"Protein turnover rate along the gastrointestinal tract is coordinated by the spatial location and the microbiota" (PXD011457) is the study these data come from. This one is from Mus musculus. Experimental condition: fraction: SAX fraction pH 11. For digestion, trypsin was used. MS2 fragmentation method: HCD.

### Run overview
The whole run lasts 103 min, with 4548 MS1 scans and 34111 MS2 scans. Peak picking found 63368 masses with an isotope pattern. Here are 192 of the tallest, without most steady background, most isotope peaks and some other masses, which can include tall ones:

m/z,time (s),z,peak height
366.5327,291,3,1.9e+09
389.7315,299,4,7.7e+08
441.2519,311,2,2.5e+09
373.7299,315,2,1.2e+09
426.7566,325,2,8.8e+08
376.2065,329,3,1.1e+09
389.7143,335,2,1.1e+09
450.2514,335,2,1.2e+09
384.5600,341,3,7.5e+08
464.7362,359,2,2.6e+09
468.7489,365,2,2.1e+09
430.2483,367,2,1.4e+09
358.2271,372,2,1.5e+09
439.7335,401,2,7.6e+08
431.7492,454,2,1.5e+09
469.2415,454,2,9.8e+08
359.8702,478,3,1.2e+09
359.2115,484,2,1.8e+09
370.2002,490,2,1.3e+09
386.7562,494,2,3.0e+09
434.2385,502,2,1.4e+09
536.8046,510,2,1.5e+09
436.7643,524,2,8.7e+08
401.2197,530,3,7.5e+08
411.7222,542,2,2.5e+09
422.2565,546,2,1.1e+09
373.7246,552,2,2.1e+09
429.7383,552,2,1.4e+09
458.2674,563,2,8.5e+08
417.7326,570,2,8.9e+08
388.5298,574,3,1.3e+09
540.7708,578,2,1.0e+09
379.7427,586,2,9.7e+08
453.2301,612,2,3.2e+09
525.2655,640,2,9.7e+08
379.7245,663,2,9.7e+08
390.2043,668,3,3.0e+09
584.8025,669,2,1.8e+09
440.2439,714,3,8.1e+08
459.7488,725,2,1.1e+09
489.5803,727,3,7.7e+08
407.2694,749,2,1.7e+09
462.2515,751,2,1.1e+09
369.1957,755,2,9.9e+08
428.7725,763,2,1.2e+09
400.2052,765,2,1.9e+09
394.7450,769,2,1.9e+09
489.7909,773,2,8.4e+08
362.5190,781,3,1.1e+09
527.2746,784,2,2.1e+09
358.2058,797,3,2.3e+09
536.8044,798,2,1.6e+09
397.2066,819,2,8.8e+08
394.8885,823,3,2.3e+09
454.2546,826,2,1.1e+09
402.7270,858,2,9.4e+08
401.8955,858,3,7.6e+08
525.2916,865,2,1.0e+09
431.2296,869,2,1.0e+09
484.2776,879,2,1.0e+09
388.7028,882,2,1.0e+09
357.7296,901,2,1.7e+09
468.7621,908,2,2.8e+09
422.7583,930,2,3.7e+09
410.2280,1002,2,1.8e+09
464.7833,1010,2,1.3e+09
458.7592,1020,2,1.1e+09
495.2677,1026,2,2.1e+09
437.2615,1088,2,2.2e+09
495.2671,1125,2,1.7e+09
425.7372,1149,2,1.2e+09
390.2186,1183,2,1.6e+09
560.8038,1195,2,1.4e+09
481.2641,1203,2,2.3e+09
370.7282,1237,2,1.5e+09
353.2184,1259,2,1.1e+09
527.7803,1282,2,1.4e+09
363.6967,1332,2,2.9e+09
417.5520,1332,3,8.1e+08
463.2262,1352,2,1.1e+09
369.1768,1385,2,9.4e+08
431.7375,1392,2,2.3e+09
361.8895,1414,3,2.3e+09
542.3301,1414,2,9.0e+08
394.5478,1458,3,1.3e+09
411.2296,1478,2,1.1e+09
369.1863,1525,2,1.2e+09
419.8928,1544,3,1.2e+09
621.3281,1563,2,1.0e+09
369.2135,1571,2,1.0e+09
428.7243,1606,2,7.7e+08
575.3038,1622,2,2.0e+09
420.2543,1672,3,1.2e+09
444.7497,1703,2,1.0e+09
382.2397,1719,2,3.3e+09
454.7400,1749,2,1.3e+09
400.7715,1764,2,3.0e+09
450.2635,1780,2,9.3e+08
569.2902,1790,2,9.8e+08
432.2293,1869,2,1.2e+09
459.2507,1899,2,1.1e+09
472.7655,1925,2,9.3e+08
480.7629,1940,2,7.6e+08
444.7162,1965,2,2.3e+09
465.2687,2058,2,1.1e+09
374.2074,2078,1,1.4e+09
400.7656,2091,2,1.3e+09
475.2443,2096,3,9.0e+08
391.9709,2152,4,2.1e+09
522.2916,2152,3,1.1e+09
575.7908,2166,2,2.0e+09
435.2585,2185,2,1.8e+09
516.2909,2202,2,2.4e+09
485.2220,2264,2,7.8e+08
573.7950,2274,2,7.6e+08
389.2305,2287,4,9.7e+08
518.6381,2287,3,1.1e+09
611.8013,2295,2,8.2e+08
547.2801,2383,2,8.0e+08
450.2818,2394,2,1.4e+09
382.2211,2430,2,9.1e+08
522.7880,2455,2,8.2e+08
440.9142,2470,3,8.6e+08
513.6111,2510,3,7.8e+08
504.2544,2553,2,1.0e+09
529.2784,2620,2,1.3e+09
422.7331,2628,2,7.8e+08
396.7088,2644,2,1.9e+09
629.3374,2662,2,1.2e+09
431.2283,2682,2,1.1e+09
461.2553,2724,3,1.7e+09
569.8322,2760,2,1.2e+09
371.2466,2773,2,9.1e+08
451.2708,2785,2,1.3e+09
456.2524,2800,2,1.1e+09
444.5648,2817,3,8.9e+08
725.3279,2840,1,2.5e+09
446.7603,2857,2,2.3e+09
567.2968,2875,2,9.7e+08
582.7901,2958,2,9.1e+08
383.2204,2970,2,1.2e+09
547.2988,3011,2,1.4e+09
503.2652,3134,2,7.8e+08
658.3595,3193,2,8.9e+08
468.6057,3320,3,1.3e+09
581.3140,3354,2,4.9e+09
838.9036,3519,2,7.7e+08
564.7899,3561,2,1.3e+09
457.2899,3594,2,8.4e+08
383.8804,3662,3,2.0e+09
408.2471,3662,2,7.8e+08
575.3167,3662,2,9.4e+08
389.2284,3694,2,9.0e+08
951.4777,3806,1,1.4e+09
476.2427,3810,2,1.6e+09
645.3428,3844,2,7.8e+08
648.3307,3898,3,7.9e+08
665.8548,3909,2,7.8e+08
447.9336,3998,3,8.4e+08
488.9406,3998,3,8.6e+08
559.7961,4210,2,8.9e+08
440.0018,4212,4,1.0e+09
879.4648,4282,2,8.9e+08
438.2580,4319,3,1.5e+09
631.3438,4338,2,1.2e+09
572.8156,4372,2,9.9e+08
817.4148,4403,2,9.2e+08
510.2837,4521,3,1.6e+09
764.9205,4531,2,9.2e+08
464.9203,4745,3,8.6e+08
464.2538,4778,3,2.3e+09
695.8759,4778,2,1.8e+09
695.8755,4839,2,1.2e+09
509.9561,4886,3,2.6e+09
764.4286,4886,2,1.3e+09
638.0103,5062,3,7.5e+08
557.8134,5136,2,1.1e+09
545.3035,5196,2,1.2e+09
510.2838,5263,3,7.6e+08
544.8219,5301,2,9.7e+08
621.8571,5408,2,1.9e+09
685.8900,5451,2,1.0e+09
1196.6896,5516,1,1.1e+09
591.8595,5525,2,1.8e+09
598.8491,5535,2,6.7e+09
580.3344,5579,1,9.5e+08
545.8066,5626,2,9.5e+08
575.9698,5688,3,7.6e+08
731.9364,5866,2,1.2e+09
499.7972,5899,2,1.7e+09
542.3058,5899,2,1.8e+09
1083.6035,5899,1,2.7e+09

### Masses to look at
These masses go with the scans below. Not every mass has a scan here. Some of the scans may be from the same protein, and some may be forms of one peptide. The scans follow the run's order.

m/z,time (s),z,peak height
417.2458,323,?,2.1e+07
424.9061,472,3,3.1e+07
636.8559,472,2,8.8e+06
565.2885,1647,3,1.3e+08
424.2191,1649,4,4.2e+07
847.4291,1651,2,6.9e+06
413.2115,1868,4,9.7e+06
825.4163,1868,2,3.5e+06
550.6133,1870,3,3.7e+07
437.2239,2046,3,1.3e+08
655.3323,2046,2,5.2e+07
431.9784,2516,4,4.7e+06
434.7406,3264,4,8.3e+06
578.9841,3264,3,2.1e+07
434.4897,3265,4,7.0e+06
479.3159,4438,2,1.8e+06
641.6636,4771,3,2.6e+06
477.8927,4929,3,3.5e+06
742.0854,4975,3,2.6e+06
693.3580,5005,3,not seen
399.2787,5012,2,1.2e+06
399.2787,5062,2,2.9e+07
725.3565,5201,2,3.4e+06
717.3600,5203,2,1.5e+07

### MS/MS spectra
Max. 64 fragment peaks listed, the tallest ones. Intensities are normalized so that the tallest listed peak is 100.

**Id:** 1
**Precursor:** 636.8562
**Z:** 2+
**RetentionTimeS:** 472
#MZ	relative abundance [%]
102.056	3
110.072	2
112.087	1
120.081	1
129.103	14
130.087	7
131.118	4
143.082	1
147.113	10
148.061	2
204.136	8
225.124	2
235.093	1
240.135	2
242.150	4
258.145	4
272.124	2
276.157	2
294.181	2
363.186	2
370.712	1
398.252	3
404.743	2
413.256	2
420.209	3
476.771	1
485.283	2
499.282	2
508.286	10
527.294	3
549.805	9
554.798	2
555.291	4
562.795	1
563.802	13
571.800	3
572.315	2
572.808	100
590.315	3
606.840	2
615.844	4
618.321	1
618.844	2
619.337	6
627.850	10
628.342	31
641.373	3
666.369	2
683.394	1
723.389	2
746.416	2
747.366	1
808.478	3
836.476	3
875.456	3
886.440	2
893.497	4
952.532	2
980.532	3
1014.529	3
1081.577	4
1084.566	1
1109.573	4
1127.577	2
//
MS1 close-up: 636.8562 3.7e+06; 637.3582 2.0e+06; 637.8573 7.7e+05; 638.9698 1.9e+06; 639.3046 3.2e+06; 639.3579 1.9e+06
Interpretation: LQRERGLGSEK, probability 99%
Protein: MKIAA0225 protein (Nup205, Q6ZQG1)
Annotation: 102.056 -> imm. E | 112.087 -> imm. R-NH3 | 129.103 -> y1-H2O | 130.087 -> y1-NH3 | 147.113 -> y1 | 225.124 -> b2-NH3 | 242.150 -> b2 | 258.145 -> y2-H2O | 276.157 -> y2 | 363.186 -> y3 | 370.712 -> b6^2+ | 398.252 -> b3 | 420.209 -> y4 | 499.282 -> b9^2+ | 527.294 -> b4 | 554.798 -> b10-H2O^2+ | 555.291 -> b10-NH3^2+ | 563.802 -> b10^2+ | 571.800 -> y10-NH3^2+ | 590.315 -> y6 | 627.850 -> p-H2O^2+ | 628.342 -> p-NH3^2+ | 666.369 -> b5-NH3 | 683.394 -> b5 | 723.389 -> b6-NH3 | 746.416 -> y7 | 836.476 -> b7-NH3 | 875.456 -> y8 | 893.497 -> b8-NH3 | 980.532 -> b9-NH3 | 1014.529 -> y9-NH3 | 1109.573 -> b10-NH3

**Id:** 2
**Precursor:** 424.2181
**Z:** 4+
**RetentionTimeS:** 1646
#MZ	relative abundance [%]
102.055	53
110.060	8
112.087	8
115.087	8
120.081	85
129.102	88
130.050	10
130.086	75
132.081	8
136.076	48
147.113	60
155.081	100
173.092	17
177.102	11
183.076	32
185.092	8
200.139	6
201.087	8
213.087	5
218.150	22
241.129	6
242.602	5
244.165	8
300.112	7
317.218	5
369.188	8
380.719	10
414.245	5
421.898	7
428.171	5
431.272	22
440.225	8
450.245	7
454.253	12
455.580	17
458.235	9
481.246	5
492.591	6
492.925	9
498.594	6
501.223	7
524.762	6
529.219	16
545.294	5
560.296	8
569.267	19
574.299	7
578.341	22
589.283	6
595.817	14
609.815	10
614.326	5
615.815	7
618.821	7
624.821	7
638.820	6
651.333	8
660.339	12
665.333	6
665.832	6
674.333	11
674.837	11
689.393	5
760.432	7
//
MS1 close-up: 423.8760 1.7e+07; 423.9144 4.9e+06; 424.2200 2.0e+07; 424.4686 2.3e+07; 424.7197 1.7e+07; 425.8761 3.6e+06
Interpretation: EAETRAEFAERSVAK, probability 99%
Protein: Tropomyosin beta chain (Tpm2, P58774) (or a close relative)
Annotation: 102.055 -> a1 | 112.087 -> imm. R-NH3 | 120.081 -> imm. F | 129.102 -> y1-H2O | 130.086 -> y1-NH3 | 147.113 -> y1 | 173.092 -> a2 | 183.076 -> b2-H2O | 200.139 -> y2-H2O | 201.087 -> b2 | 218.150 -> y2 | 317.218 -> y3 | 380.719 -> y7^2+ | 414.245 -> int RSVA | 421.898 -> y11^3+ | 454.253 -> y8^2+ | 455.580 -> y12^3+ | 458.235 -> int AETR | 498.594 -> y13^3+ | 569.267 -> b5-H2O | 689.393 -> y6 | 760.432 -> y7

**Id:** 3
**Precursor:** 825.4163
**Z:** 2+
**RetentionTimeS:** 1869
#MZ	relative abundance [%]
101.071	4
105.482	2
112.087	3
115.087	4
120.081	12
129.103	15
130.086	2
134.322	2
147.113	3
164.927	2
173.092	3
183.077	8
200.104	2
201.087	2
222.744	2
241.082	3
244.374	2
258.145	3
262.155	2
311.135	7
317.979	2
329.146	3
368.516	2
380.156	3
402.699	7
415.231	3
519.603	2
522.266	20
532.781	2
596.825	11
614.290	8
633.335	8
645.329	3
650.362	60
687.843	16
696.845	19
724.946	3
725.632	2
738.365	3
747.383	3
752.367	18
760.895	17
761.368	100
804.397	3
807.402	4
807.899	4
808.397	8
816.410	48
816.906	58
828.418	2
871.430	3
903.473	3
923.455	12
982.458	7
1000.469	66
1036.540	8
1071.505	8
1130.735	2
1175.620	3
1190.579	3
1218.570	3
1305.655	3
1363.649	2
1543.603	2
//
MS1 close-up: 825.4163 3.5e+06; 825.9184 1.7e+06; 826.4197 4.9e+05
Interpretation: EAQERLTGDAFREK, probability 99%
Protein: Thioredoxin domain-containing protein 12 (Txndc12, Q9CQU0)
Annotation: 101.071 -> imm. Q | 112.087 -> imm. R-NH3 | 120.081 -> imm. F | 129.103 -> y1-H2O | 130.086 -> y1-NH3 | 147.113 -> y1 | 173.092 -> a2 | 183.077 -> b2-H2O | 200.104 -> int AQ | 201.087 -> b2 | 258.145 -> y2-H2O | 311.135 -> b3-H2O | 329.146 -> b3 | 402.699 -> y7-H2O^2+ | 415.231 -> y3-NH3 | 596.825 -> y10^2+ | 614.290 -> b5 | 633.335 -> y5-NH3 | 650.362 -> y5 | 687.843 -> b12^2+ | 747.383 -> y6-H2O | 752.367 -> b13^2+ | 760.895 -> y13^2+ | 804.397 -> y7-H2O | 816.410 -> p-H2O^2+ | 816.906 -> p-NH3^2+ | 828.418 -> b7 | 923.455 -> y8 | 982.458 -> b9-H2O | 1000.469 -> b9 | 1036.540 -> y9 | 1071.505 -> b10 | 1175.620 -> y10-NH3 | 1190.579 -> a11 | 1218.570 -> b11

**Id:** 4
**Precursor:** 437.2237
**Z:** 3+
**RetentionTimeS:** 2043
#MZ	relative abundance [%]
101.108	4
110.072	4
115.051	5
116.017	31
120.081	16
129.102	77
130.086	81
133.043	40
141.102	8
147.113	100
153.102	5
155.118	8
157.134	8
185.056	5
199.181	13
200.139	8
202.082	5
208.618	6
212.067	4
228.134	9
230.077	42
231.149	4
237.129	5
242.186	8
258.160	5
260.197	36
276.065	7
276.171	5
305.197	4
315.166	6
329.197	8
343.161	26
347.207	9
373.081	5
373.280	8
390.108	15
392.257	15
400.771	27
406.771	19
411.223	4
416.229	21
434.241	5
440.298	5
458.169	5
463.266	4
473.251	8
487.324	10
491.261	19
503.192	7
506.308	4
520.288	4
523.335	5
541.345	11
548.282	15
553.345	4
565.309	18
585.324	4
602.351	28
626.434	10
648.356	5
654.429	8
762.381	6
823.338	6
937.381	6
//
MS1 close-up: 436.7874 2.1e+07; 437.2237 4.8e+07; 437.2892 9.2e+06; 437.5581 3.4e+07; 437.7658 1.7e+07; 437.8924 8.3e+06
Interpretation: KFASGGC[+57.0215]DNLIK, probability 99%
Protein: Protein SEC13 homolog (Sec13, Q9D1M0)
Annotation: 101.108 -> a1 | 115.051 -> int GG | 120.081 -> imm. F | 129.102 -> y1-H2O | 130.086 -> y1-NH3 | 133.043 -> imm. C(cam) | 147.113 -> y1 | 200.139 -> int NL-CO | 202.082 -> int SGG | 208.618 -> b4-H2O^2+ | 228.134 -> int NL | 230.077 -> int DN | 237.129 -> b5-H2O^2+ | 242.186 -> y2-H2O | 258.160 -> b2-H2O | 260.197 -> y2 | 276.065 -> int C[+57.0215]D | 276.171 -> b2 | 329.197 -> b3-H2O | 343.161 -> int DNL | 347.207 -> b3 | 373.280 -> y3 | 390.108 -> int C[+57.0215]DN | 416.229 -> b4-H2O | 434.241 -> b4 | 463.266 -> a5 | 473.251 -> b5-H2O | 487.324 -> y4 | 491.261 -> b5 | 503.192 -> int C[+57.0215]DNL | 520.288 -> a6 | 548.282 -> b6 | 585.324 -> y5-NH3 | 602.351 -> y5 | 762.381 -> y6 | 823.338 -> b8 | 937.381 -> b9

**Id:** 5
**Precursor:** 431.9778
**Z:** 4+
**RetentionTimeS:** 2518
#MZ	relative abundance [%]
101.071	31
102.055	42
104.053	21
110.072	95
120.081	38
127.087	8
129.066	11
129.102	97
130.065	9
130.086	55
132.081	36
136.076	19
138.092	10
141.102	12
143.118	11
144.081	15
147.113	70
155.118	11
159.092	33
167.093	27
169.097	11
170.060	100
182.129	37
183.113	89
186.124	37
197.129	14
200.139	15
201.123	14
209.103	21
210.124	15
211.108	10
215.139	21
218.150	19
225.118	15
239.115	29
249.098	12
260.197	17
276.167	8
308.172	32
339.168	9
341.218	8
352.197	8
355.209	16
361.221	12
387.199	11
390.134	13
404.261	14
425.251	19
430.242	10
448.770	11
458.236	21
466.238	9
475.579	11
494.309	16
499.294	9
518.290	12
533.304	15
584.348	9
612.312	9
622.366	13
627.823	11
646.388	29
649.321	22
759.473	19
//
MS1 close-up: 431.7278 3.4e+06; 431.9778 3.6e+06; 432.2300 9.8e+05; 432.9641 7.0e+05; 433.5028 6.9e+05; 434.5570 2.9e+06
Interpretation: QVELLRQMNEQHAK with an M+1 precursor, probability 90%
Annotation: 101.071 -> a1 | 102.055 -> imm. E | 104.053 -> imm. M | 110.072 -> imm. H | 129.102 -> y1-H2O | 130.086 -> y1-NH3 | 147.113 -> y1 | 200.139 -> a2 | 201.123 -> y2-NH3 | 210.124 -> b2-H2O | 211.108 -> b2-NH3 | 218.150 -> y2 | 339.168 -> b3-H2O | 355.209 -> y3 | 361.221 -> b6-H2O^2+ | 425.251 -> b7-H2O^2+ | 466.238 -> y4-NH3 | 612.312 -> y5 | 627.823 -> y10^2+

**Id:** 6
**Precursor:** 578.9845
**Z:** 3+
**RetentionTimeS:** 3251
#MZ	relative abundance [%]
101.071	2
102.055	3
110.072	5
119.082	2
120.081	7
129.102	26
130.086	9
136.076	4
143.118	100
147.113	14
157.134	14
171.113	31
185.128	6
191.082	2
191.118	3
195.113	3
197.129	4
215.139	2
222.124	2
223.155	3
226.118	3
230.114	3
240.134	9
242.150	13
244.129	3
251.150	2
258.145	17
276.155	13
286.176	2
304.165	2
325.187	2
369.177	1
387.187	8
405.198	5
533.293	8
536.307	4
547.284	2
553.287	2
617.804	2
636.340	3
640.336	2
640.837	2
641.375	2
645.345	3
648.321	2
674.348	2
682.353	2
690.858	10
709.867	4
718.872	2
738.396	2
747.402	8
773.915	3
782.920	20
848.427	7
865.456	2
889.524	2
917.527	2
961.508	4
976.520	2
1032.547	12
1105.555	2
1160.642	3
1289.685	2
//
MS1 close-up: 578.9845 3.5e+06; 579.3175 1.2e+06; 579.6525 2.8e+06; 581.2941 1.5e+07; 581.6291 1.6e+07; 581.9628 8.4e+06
Interpretation: GIALTQARYLDKEEK, probability 99%
Protein: Serine palmitoyltransferase 1 (Sptlc1, O35704)
Annotation: 101.071 -> imm. Q | 102.055 -> imm. E | 129.102 -> y1-H2O | 130.086 -> y1-NH3 | 136.076 -> imm. Y | 143.118 -> a2 | 147.113 -> y1 | 157.134 -> int IA-CO | 171.113 -> b2 | 185.128 -> int IA | 197.129 -> int LT-H2O | 215.139 -> int LT | 230.114 -> int TQ | 242.150 -> b3 | 244.129 -> int DK | 258.145 -> y2-H2O | 276.155 -> y2 | 286.176 -> int ALT | 387.187 -> y3-H2O | 405.198 -> y3 | 533.293 -> y4 | 640.336 -> y10^2+ | 640.837 -> y10^2+ M+1 | 648.321 -> y5 | 682.353 -> y11-NH3^2+ | 690.858 -> y11^2+ | 738.396 -> y12-H2O^2+ | 747.402 -> y12^2+ | 773.915 -> y13-H2O^2+ | 782.920 -> y13^2+

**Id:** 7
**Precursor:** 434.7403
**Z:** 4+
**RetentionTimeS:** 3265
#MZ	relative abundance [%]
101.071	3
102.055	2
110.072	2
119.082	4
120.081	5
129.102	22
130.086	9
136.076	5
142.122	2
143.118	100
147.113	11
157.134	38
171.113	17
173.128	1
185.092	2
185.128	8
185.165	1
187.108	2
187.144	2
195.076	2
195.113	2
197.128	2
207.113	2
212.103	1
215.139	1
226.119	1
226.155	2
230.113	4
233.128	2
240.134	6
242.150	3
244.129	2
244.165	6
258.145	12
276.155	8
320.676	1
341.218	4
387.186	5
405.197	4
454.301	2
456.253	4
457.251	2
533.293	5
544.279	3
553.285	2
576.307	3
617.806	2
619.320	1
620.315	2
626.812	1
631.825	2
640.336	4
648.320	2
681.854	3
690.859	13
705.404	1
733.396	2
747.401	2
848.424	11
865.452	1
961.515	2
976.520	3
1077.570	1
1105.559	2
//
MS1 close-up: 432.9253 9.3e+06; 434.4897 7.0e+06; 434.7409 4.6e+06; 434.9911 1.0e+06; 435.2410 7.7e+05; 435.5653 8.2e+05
Interpretation: GIALTQARYLDKEEK with an M+1 precursor, probability 99%
Protein: Serine palmitoyltransferase 1 (Sptlc1, O35704)
Annotation: 101.071 -> imm. Q | 102.055 -> imm. E | 129.102 -> y1-H2O | 130.086 -> y1-NH3 | 136.076 -> imm. Y | 143.118 -> a2 | 147.113 -> y1 | 157.134 -> int IA-CO | 171.113 -> b2 | 185.128 -> int IA | 187.144 -> int LT-CO | 197.128 -> int LT-H2O | 212.103 -> int TQ-H2O | 215.139 -> int LT | 230.113 -> int TQ | 242.150 -> b3 | 244.129 -> int DK | 258.145 -> y2-H2O | 276.155 -> y2 | 387.186 -> y3-H2O | 405.197 -> y3 | 457.251 -> int TQAR | 533.293 -> y4 | 576.307 -> y9^2+ | 631.825 -> y10-NH3^2+ | 640.336 -> y10^2+ | 648.320 -> y5 | 681.854 -> y11-H2O^2+ | 690.859 -> y11^2+ | 747.401 -> y12^2+

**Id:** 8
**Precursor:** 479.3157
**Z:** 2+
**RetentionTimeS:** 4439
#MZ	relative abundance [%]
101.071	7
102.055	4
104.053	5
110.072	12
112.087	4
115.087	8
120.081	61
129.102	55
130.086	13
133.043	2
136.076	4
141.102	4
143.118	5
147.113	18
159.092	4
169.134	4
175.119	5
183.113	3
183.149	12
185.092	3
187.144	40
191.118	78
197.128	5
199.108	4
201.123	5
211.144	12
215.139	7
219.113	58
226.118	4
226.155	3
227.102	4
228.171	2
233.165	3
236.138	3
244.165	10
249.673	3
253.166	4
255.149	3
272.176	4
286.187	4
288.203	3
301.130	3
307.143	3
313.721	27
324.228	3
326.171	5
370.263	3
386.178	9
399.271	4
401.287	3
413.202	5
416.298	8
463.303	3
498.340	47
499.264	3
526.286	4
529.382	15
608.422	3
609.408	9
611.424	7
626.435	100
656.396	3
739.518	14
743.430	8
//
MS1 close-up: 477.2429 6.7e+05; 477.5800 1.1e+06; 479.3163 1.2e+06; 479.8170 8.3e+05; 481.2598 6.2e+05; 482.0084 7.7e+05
Interpretation: AFLPLLRK, probability 99%
Protein: Estradiol 17-beta-dehydrogenase 2 (Hsd17b2, P51658)
Annotation: 112.087 -> imm. R-NH3 | 120.081 -> imm. F | 129.102 -> y1-H2O | 130.086 -> y1-NH3 | 147.113 -> y1 | 183.149 -> int LP-CO | 191.118 -> a2 | 211.144 -> int LP | 219.113 -> b2 | 286.187 -> y2-NH3 | 313.721 -> y5^2+ | 324.228 -> int LPL | 370.263 -> y6^2+ | 399.271 -> y3-NH3 | 416.298 -> y3 | 529.382 -> y4 | 609.408 -> y5-NH3 | 626.435 -> y5 | 739.518 -> y6

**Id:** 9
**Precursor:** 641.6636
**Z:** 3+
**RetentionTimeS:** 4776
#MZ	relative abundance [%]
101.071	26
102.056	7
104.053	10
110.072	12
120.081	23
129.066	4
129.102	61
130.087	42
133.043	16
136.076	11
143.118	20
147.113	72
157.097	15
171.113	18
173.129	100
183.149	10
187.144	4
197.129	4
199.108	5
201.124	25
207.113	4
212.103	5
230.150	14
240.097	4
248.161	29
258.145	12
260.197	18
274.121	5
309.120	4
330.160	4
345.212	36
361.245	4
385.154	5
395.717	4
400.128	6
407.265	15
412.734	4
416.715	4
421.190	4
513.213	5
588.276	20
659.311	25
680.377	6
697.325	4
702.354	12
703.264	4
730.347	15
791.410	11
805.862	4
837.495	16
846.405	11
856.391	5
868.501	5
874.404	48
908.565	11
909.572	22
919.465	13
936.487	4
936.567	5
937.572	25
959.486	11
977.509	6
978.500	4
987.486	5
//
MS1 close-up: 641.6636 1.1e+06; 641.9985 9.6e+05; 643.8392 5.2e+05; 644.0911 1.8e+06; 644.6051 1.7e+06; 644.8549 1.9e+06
Interpretation: QRSSEAASGIQQC[+57.0215]LFLK, probability 99%
Protein: E3 ubiquitin-protein ligase TRIM32 (Trim32, Q8CH72)
Annotation: 101.071 -> a1 | 102.056 -> imm. E | 120.081 -> imm. F | 129.102 -> y1-H2O | 130.087 -> y1-NH3 | 133.043 -> imm. C(cam) | 147.113 -> y1 | 258.145 -> int SGI | 260.197 -> y2 | 330.160 -> b6^2+ | 407.265 -> y3 | 421.190 -> int C[+57.0215]LF | 588.276 -> b5 | 659.311 -> b6 | 680.377 -> y5 | 702.354 -> a7 | 730.347 -> b7 | 791.410 -> y6-NH3 | 846.405 -> a9 | 856.391 -> b9-H2O | 874.404 -> b9 | 919.465 -> y7-NH3 | 959.486 -> a10 | 987.486 -> b10

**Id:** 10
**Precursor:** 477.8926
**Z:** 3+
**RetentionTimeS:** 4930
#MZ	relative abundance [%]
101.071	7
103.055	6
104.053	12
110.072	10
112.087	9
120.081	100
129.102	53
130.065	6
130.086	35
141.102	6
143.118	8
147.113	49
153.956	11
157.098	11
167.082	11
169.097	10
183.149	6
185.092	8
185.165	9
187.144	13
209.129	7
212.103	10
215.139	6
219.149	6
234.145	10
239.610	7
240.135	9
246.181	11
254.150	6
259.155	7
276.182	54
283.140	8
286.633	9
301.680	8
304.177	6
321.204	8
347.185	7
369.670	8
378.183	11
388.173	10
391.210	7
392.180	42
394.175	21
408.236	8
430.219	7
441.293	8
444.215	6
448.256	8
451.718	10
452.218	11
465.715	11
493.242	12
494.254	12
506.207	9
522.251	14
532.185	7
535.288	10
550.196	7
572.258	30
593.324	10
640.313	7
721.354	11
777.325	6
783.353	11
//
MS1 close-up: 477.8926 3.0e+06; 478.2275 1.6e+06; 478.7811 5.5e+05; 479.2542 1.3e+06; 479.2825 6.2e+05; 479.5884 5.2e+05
Interpretation: no reliable match

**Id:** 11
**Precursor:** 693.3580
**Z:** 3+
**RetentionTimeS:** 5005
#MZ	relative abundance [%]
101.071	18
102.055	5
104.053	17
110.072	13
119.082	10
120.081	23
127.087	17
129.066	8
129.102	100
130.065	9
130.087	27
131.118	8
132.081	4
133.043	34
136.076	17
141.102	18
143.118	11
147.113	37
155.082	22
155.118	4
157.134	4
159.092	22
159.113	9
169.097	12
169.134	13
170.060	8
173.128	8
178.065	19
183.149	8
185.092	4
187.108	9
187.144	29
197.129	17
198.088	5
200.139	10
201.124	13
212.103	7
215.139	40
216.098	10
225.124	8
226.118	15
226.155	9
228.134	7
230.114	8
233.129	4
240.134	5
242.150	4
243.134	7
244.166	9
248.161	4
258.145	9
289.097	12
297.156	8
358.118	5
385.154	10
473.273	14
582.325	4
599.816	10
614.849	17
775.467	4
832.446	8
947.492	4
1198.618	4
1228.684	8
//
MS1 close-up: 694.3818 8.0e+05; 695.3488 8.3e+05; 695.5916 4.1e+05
Interpretation: ELC[+57.0215]QSVMPAGIDKISTAQK with an M+2 precursor, probability 60%; alternatively something else, probability 40%
Protein: MKIAA0225 protein (Nup205, Q6ZQG1), if the peptide is right
Annotation: 101.071 -> imm. Q | 102.055 -> a1 | 104.053 -> imm. M | 129.102 -> y1-H2O | 130.087 -> y1-NH3 | 133.043 -> imm. C(cam) | 147.113 -> y1 | 215.139 -> a2 | 225.124 -> b2-H2O | 226.118 -> int PAG | 242.150 -> int AGI | 243.134 -> b2 | 258.145 -> y2-NH3 | 385.154 -> b3-H2O | 582.325 -> int PAGIDK | 614.849 -> y12^2+ | 775.467 -> y7 | 1228.684 -> y12

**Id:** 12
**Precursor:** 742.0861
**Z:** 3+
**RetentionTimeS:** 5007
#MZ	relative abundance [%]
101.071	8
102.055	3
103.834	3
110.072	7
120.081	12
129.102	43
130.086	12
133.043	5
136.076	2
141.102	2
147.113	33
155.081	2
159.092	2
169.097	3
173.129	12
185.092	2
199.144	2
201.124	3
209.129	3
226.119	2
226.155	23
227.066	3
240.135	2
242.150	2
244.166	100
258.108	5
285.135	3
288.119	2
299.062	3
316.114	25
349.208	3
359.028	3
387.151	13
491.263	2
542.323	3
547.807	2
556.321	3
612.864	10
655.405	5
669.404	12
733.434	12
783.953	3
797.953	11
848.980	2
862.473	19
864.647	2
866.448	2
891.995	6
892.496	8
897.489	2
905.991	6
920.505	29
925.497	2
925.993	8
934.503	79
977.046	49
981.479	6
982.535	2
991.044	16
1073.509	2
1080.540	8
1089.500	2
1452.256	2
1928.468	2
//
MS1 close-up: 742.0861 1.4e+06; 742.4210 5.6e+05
Interpretation: SARIARNTQIIIQEESGIPK, probability 99%
Protein: Methylmalonyl-CoA mutase, mitochondrial (Mmut, P16332)
Annotation: 101.071 -> imm. Q | 102.055 -> imm. E | 129.102 -> y1-H2O | 130.086 -> y1-NH3 | 147.113 -> y1 | 226.155 -> y2-H2O | 242.150 -> y5-H2O^2+ | 244.166 -> y2 | 258.108 -> int QE | 387.151 -> int QEE | 491.263 -> b9-NH3^2+ | 547.807 -> b10-NH3^2+ | 556.321 -> b10^2+ | 612.864 -> b11^2+ | 655.405 -> b6 | 669.404 -> b12^2+ | 733.434 -> b13^2+ | 797.953 -> b14^2+ | 862.473 -> b15^2+ | 905.991 -> b16^2+ | 925.497 -> b17-H2O^2+ | 925.993 -> b17-NH3^2+ | 934.503 -> b17^2+ | 991.044 -> b18^2+

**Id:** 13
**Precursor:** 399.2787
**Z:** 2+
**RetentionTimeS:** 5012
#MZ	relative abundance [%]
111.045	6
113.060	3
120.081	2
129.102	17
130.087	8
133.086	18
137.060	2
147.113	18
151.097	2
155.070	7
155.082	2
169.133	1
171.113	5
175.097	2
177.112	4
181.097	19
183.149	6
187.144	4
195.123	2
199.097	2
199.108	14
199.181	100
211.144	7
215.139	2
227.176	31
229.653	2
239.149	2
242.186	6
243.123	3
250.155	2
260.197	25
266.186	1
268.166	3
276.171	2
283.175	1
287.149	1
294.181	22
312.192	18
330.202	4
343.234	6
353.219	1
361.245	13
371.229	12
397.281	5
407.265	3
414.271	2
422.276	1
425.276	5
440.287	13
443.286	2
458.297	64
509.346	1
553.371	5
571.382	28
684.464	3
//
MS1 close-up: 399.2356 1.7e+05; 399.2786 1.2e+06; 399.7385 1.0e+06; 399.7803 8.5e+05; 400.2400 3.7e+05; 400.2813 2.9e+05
Interpretation: LIIPTLK, probability 95%
Protein: Estradiol 17-beta-dehydrogenase 2 (Hsd17b2, P51658) (or a close relative)
Annotation: 129.102 -> y1-H2O | 130.087 -> y1-NH3 | 147.113 -> y1 | 171.113 -> int PT-CO | 181.097 -> int PT-H2O | 183.149 -> int IP-CO | 187.144 -> int TL-CO | 199.108 -> int PT | 199.181 -> a2 | 211.144 -> int IP | 215.139 -> int TL | 227.176 -> b2 | 229.653 -> y4^2+ | 242.186 -> y2-H2O | 260.197 -> y2 | 294.181 -> int IPT-H2O | 312.192 -> int IPT | 343.234 -> y3-H2O | 361.245 -> y3 | 425.276 -> int IIPT | 440.287 -> y4-H2O | 458.297 -> y4 | 553.371 -> y5-H2O | 571.382 -> y5 | 684.464 -> y6

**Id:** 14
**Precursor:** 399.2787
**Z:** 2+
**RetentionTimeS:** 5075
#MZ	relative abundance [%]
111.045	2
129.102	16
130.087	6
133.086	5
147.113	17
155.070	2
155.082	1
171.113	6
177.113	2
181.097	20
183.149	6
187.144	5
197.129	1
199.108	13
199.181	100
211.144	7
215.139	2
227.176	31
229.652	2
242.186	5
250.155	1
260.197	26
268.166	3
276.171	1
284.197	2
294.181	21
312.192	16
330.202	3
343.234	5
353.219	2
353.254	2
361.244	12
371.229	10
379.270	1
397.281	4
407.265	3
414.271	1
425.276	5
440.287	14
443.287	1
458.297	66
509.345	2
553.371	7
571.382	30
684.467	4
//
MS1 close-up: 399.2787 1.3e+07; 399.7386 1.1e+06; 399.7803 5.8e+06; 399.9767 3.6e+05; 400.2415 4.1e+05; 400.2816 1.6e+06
Same precursor as scan 13. The peaks in common include scan 13's b2, y1, y2, y3, y4, y4^2+, y5 and y6.
Interpretation: LIIPTLK, probability 98%
Protein: Estradiol 17-beta-dehydrogenase 2 (Hsd17b2, P51658) (or a close relative)
Annotation: 129.102 -> y1-H2O | 130.087 -> y1-NH3 | 147.113 -> y1 | 171.113 -> int PT-CO | 181.097 -> int PT-H2O | 183.149 -> int IP-CO | 187.144 -> int TL-CO | 197.129 -> int TL-H2O | 199.108 -> int PT | 199.181 -> a2 | 211.144 -> int IP | 215.139 -> int TL | 227.176 -> b2 | 229.652 -> y4^2+ | 242.186 -> y2-H2O | 260.197 -> y2 | 294.181 -> int IPT-H2O | 312.192 -> int IPT | 343.234 -> y3-H2O | 361.244 -> y3 | 425.276 -> int IIPT | 440.287 -> y4-H2O | 458.297 -> y4 | 553.371 -> y5-H2O | 571.382 -> y5 | 684.467 -> y6

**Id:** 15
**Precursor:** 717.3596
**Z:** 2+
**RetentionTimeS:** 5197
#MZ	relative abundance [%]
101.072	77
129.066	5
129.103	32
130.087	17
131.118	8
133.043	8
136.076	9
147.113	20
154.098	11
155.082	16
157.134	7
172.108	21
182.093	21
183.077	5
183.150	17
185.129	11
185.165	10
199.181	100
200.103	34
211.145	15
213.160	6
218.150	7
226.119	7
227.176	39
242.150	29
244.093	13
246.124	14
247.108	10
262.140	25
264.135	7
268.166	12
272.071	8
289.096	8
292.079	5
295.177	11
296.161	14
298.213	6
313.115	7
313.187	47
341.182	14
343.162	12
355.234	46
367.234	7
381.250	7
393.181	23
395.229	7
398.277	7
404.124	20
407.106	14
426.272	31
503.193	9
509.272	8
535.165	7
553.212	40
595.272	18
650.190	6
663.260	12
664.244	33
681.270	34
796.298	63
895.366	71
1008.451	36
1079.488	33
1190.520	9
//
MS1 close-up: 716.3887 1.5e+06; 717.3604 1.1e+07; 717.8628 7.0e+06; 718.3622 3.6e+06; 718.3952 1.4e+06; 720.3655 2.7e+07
Interpretation: LLQAIVDQC[+57.0215]MDK, probability 99%
Protein: Serine palmitoyltransferase 1 (Sptlc1, O35704)
Annotation: 101.072 -> imm. Q | 129.103 -> y1-H2O | 130.087 -> y1-NH3 | 133.043 -> imm. C(cam) | 147.113 -> y1 | 157.134 -> int AI-CO | 172.108 -> int QA-CO | 185.129 -> int AI | 185.165 -> int IV-CO | 199.181 -> a2 | 200.103 -> int QA | 213.160 -> int IV | 227.176 -> b2 | 242.150 -> int LQ | 244.093 -> int DQ | 262.140 -> y2 | 289.096 -> int QC[+57.0215] | 292.079 -> int C[+57.0215]M | 313.187 -> int LQA | 343.162 -> int VDQ | 355.234 -> b3 | 393.181 -> y3 | 398.277 -> a4 | 404.124 -> int DQC[+57.0215] | 407.106 -> int C[+57.0215]MD | 426.272 -> b4 | 503.193 -> int VDQC[+57.0215] | 535.165 -> int DQC[+57.0215]M | 553.212 -> y4 | 595.272 -> y10-H2O^2+ | 663.260 -> y5-H2O | 664.244 -> y5-NH3 | 681.270 -> y5 | 796.298 -> y6 | 895.366 -> y7 | 1008.451 -> y8 | 1079.488 -> y9 | 1190.520 -> y10-NH3

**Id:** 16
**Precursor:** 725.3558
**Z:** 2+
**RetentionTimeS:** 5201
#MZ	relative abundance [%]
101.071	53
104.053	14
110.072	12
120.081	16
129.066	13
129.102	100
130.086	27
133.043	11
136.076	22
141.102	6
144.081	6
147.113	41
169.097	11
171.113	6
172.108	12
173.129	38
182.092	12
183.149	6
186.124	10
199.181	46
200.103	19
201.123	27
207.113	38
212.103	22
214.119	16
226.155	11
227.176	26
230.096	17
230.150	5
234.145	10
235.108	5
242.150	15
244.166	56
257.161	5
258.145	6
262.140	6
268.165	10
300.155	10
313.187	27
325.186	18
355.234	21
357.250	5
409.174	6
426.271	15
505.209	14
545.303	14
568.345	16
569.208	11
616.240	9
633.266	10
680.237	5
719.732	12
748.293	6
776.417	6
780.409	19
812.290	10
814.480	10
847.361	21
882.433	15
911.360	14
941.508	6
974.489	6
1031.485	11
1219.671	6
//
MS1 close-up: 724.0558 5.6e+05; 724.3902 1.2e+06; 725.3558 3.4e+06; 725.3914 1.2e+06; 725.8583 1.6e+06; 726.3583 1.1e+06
Against scan 15, the neutral mass is about 15.99 Da heavier. The peaks in common include scan 15's b2, b3, b4, y1 and y2. Shifted by that mass: that scan's y3 to 409.174, y4 to 569.208, y6 to 812.290, y7 to 911.360.
Interpretation: LLQAIVDQC[+57.0215]M[+15.9949]DK, probability 99%
Protein: Serine palmitoyltransferase 1 (Sptlc1, O35704)
Annotation: 101.071 -> imm. Q | 104.053 -> imm. M | 129.102 -> y1-H2O | 130.086 -> y1-NH3 | 133.043 -> imm. C(cam) | 147.113 -> y1 | 199.181 -> a2 | 227.176 -> b2 | 262.140 -> y2 | 313.187 -> int LQA | 355.234 -> b3 | 409.174 -> y3 | 426.271 -> b4 | 505.209 -> y4-CH4SO | 569.208 -> y4 | 633.266 -> y5-CH4SO | 680.237 -> y5-NH3 | 748.293 -> y6-CH4SO | 812.290 -> y6 | 847.361 -> y7-CH4SO | 911.360 -> y7 | 1031.485 -> y9-CH4SO

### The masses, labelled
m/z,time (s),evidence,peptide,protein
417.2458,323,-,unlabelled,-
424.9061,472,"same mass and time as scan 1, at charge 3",LQRERGLGSEK,Nup205
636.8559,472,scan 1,LQRERGLGSEK,Nup205
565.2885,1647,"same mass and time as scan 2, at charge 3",EAETRAEFAERSVAK,Tpm2 (or a close relative)
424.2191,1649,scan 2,EAETRAEFAERSVAK,Tpm2 (or a close relative)
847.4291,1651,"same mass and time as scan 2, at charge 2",EAETRAEFAERSVAK,Tpm2 (or a close relative)
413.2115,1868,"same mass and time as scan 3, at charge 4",EAQERLTGDAFREK,Txndc12
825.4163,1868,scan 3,EAQERLTGDAFREK,Txndc12
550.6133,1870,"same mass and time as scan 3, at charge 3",EAQERLTGDAFREK,Txndc12
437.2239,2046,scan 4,KFASGGC[+57.0215]DNLIK,Sec13
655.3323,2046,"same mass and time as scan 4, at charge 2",KFASGGC[+57.0215]DNLIK,Sec13
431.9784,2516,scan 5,QVELLRQMNEQHAK with an M+1 precursor,-
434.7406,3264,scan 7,GIALTQARYLDKEEK with an M+1 precursor,Sptlc1
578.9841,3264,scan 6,GIALTQARYLDKEEK,Sptlc1
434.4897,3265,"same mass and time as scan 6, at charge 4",GIALTQARYLDKEEK,Sptlc1
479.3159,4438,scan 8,AFLPLLRK,Hsd17b2
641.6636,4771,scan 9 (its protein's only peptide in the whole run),QRSSEAASGIQQC[+57.0215]LFLK,Trim32 (rests on one peptide)
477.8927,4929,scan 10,unlabelled,-
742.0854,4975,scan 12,SARIARNTQIIIQEESGIPK,Mmut
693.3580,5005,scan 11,ELC[+57.0215]QSVMPAGIDKISTAQK with an M+2 precursor (uncertain),"Nup205, if the peptide is right"
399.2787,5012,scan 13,LIIPTLK,Hsd17b2 (or a close relative)
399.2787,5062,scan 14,LIIPTLK,Hsd17b2 (or a close relative)
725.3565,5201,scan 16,LLQAIVDQC[+57.0215]M[+15.9949]DK,Sptlc1
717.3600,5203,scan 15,LLQAIVDQC[+57.0215]MDK,Sptlc1

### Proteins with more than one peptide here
- Scans 6, 7, 15 and 16: 2 peptides of Serine palmitoyltransferase 1 (Sptlc1, O35704). These scans cover residues 411-437 of its 473 residues.
- Scans 8, 13 and 14: 2 peptides of Estradiol 17-beta-dehydrogenase 2 (Hsd17b2, P51658). These scans cover residues 203-210 and 306-312 of its 381 residues. 1 of the peptides could also come from a close relative.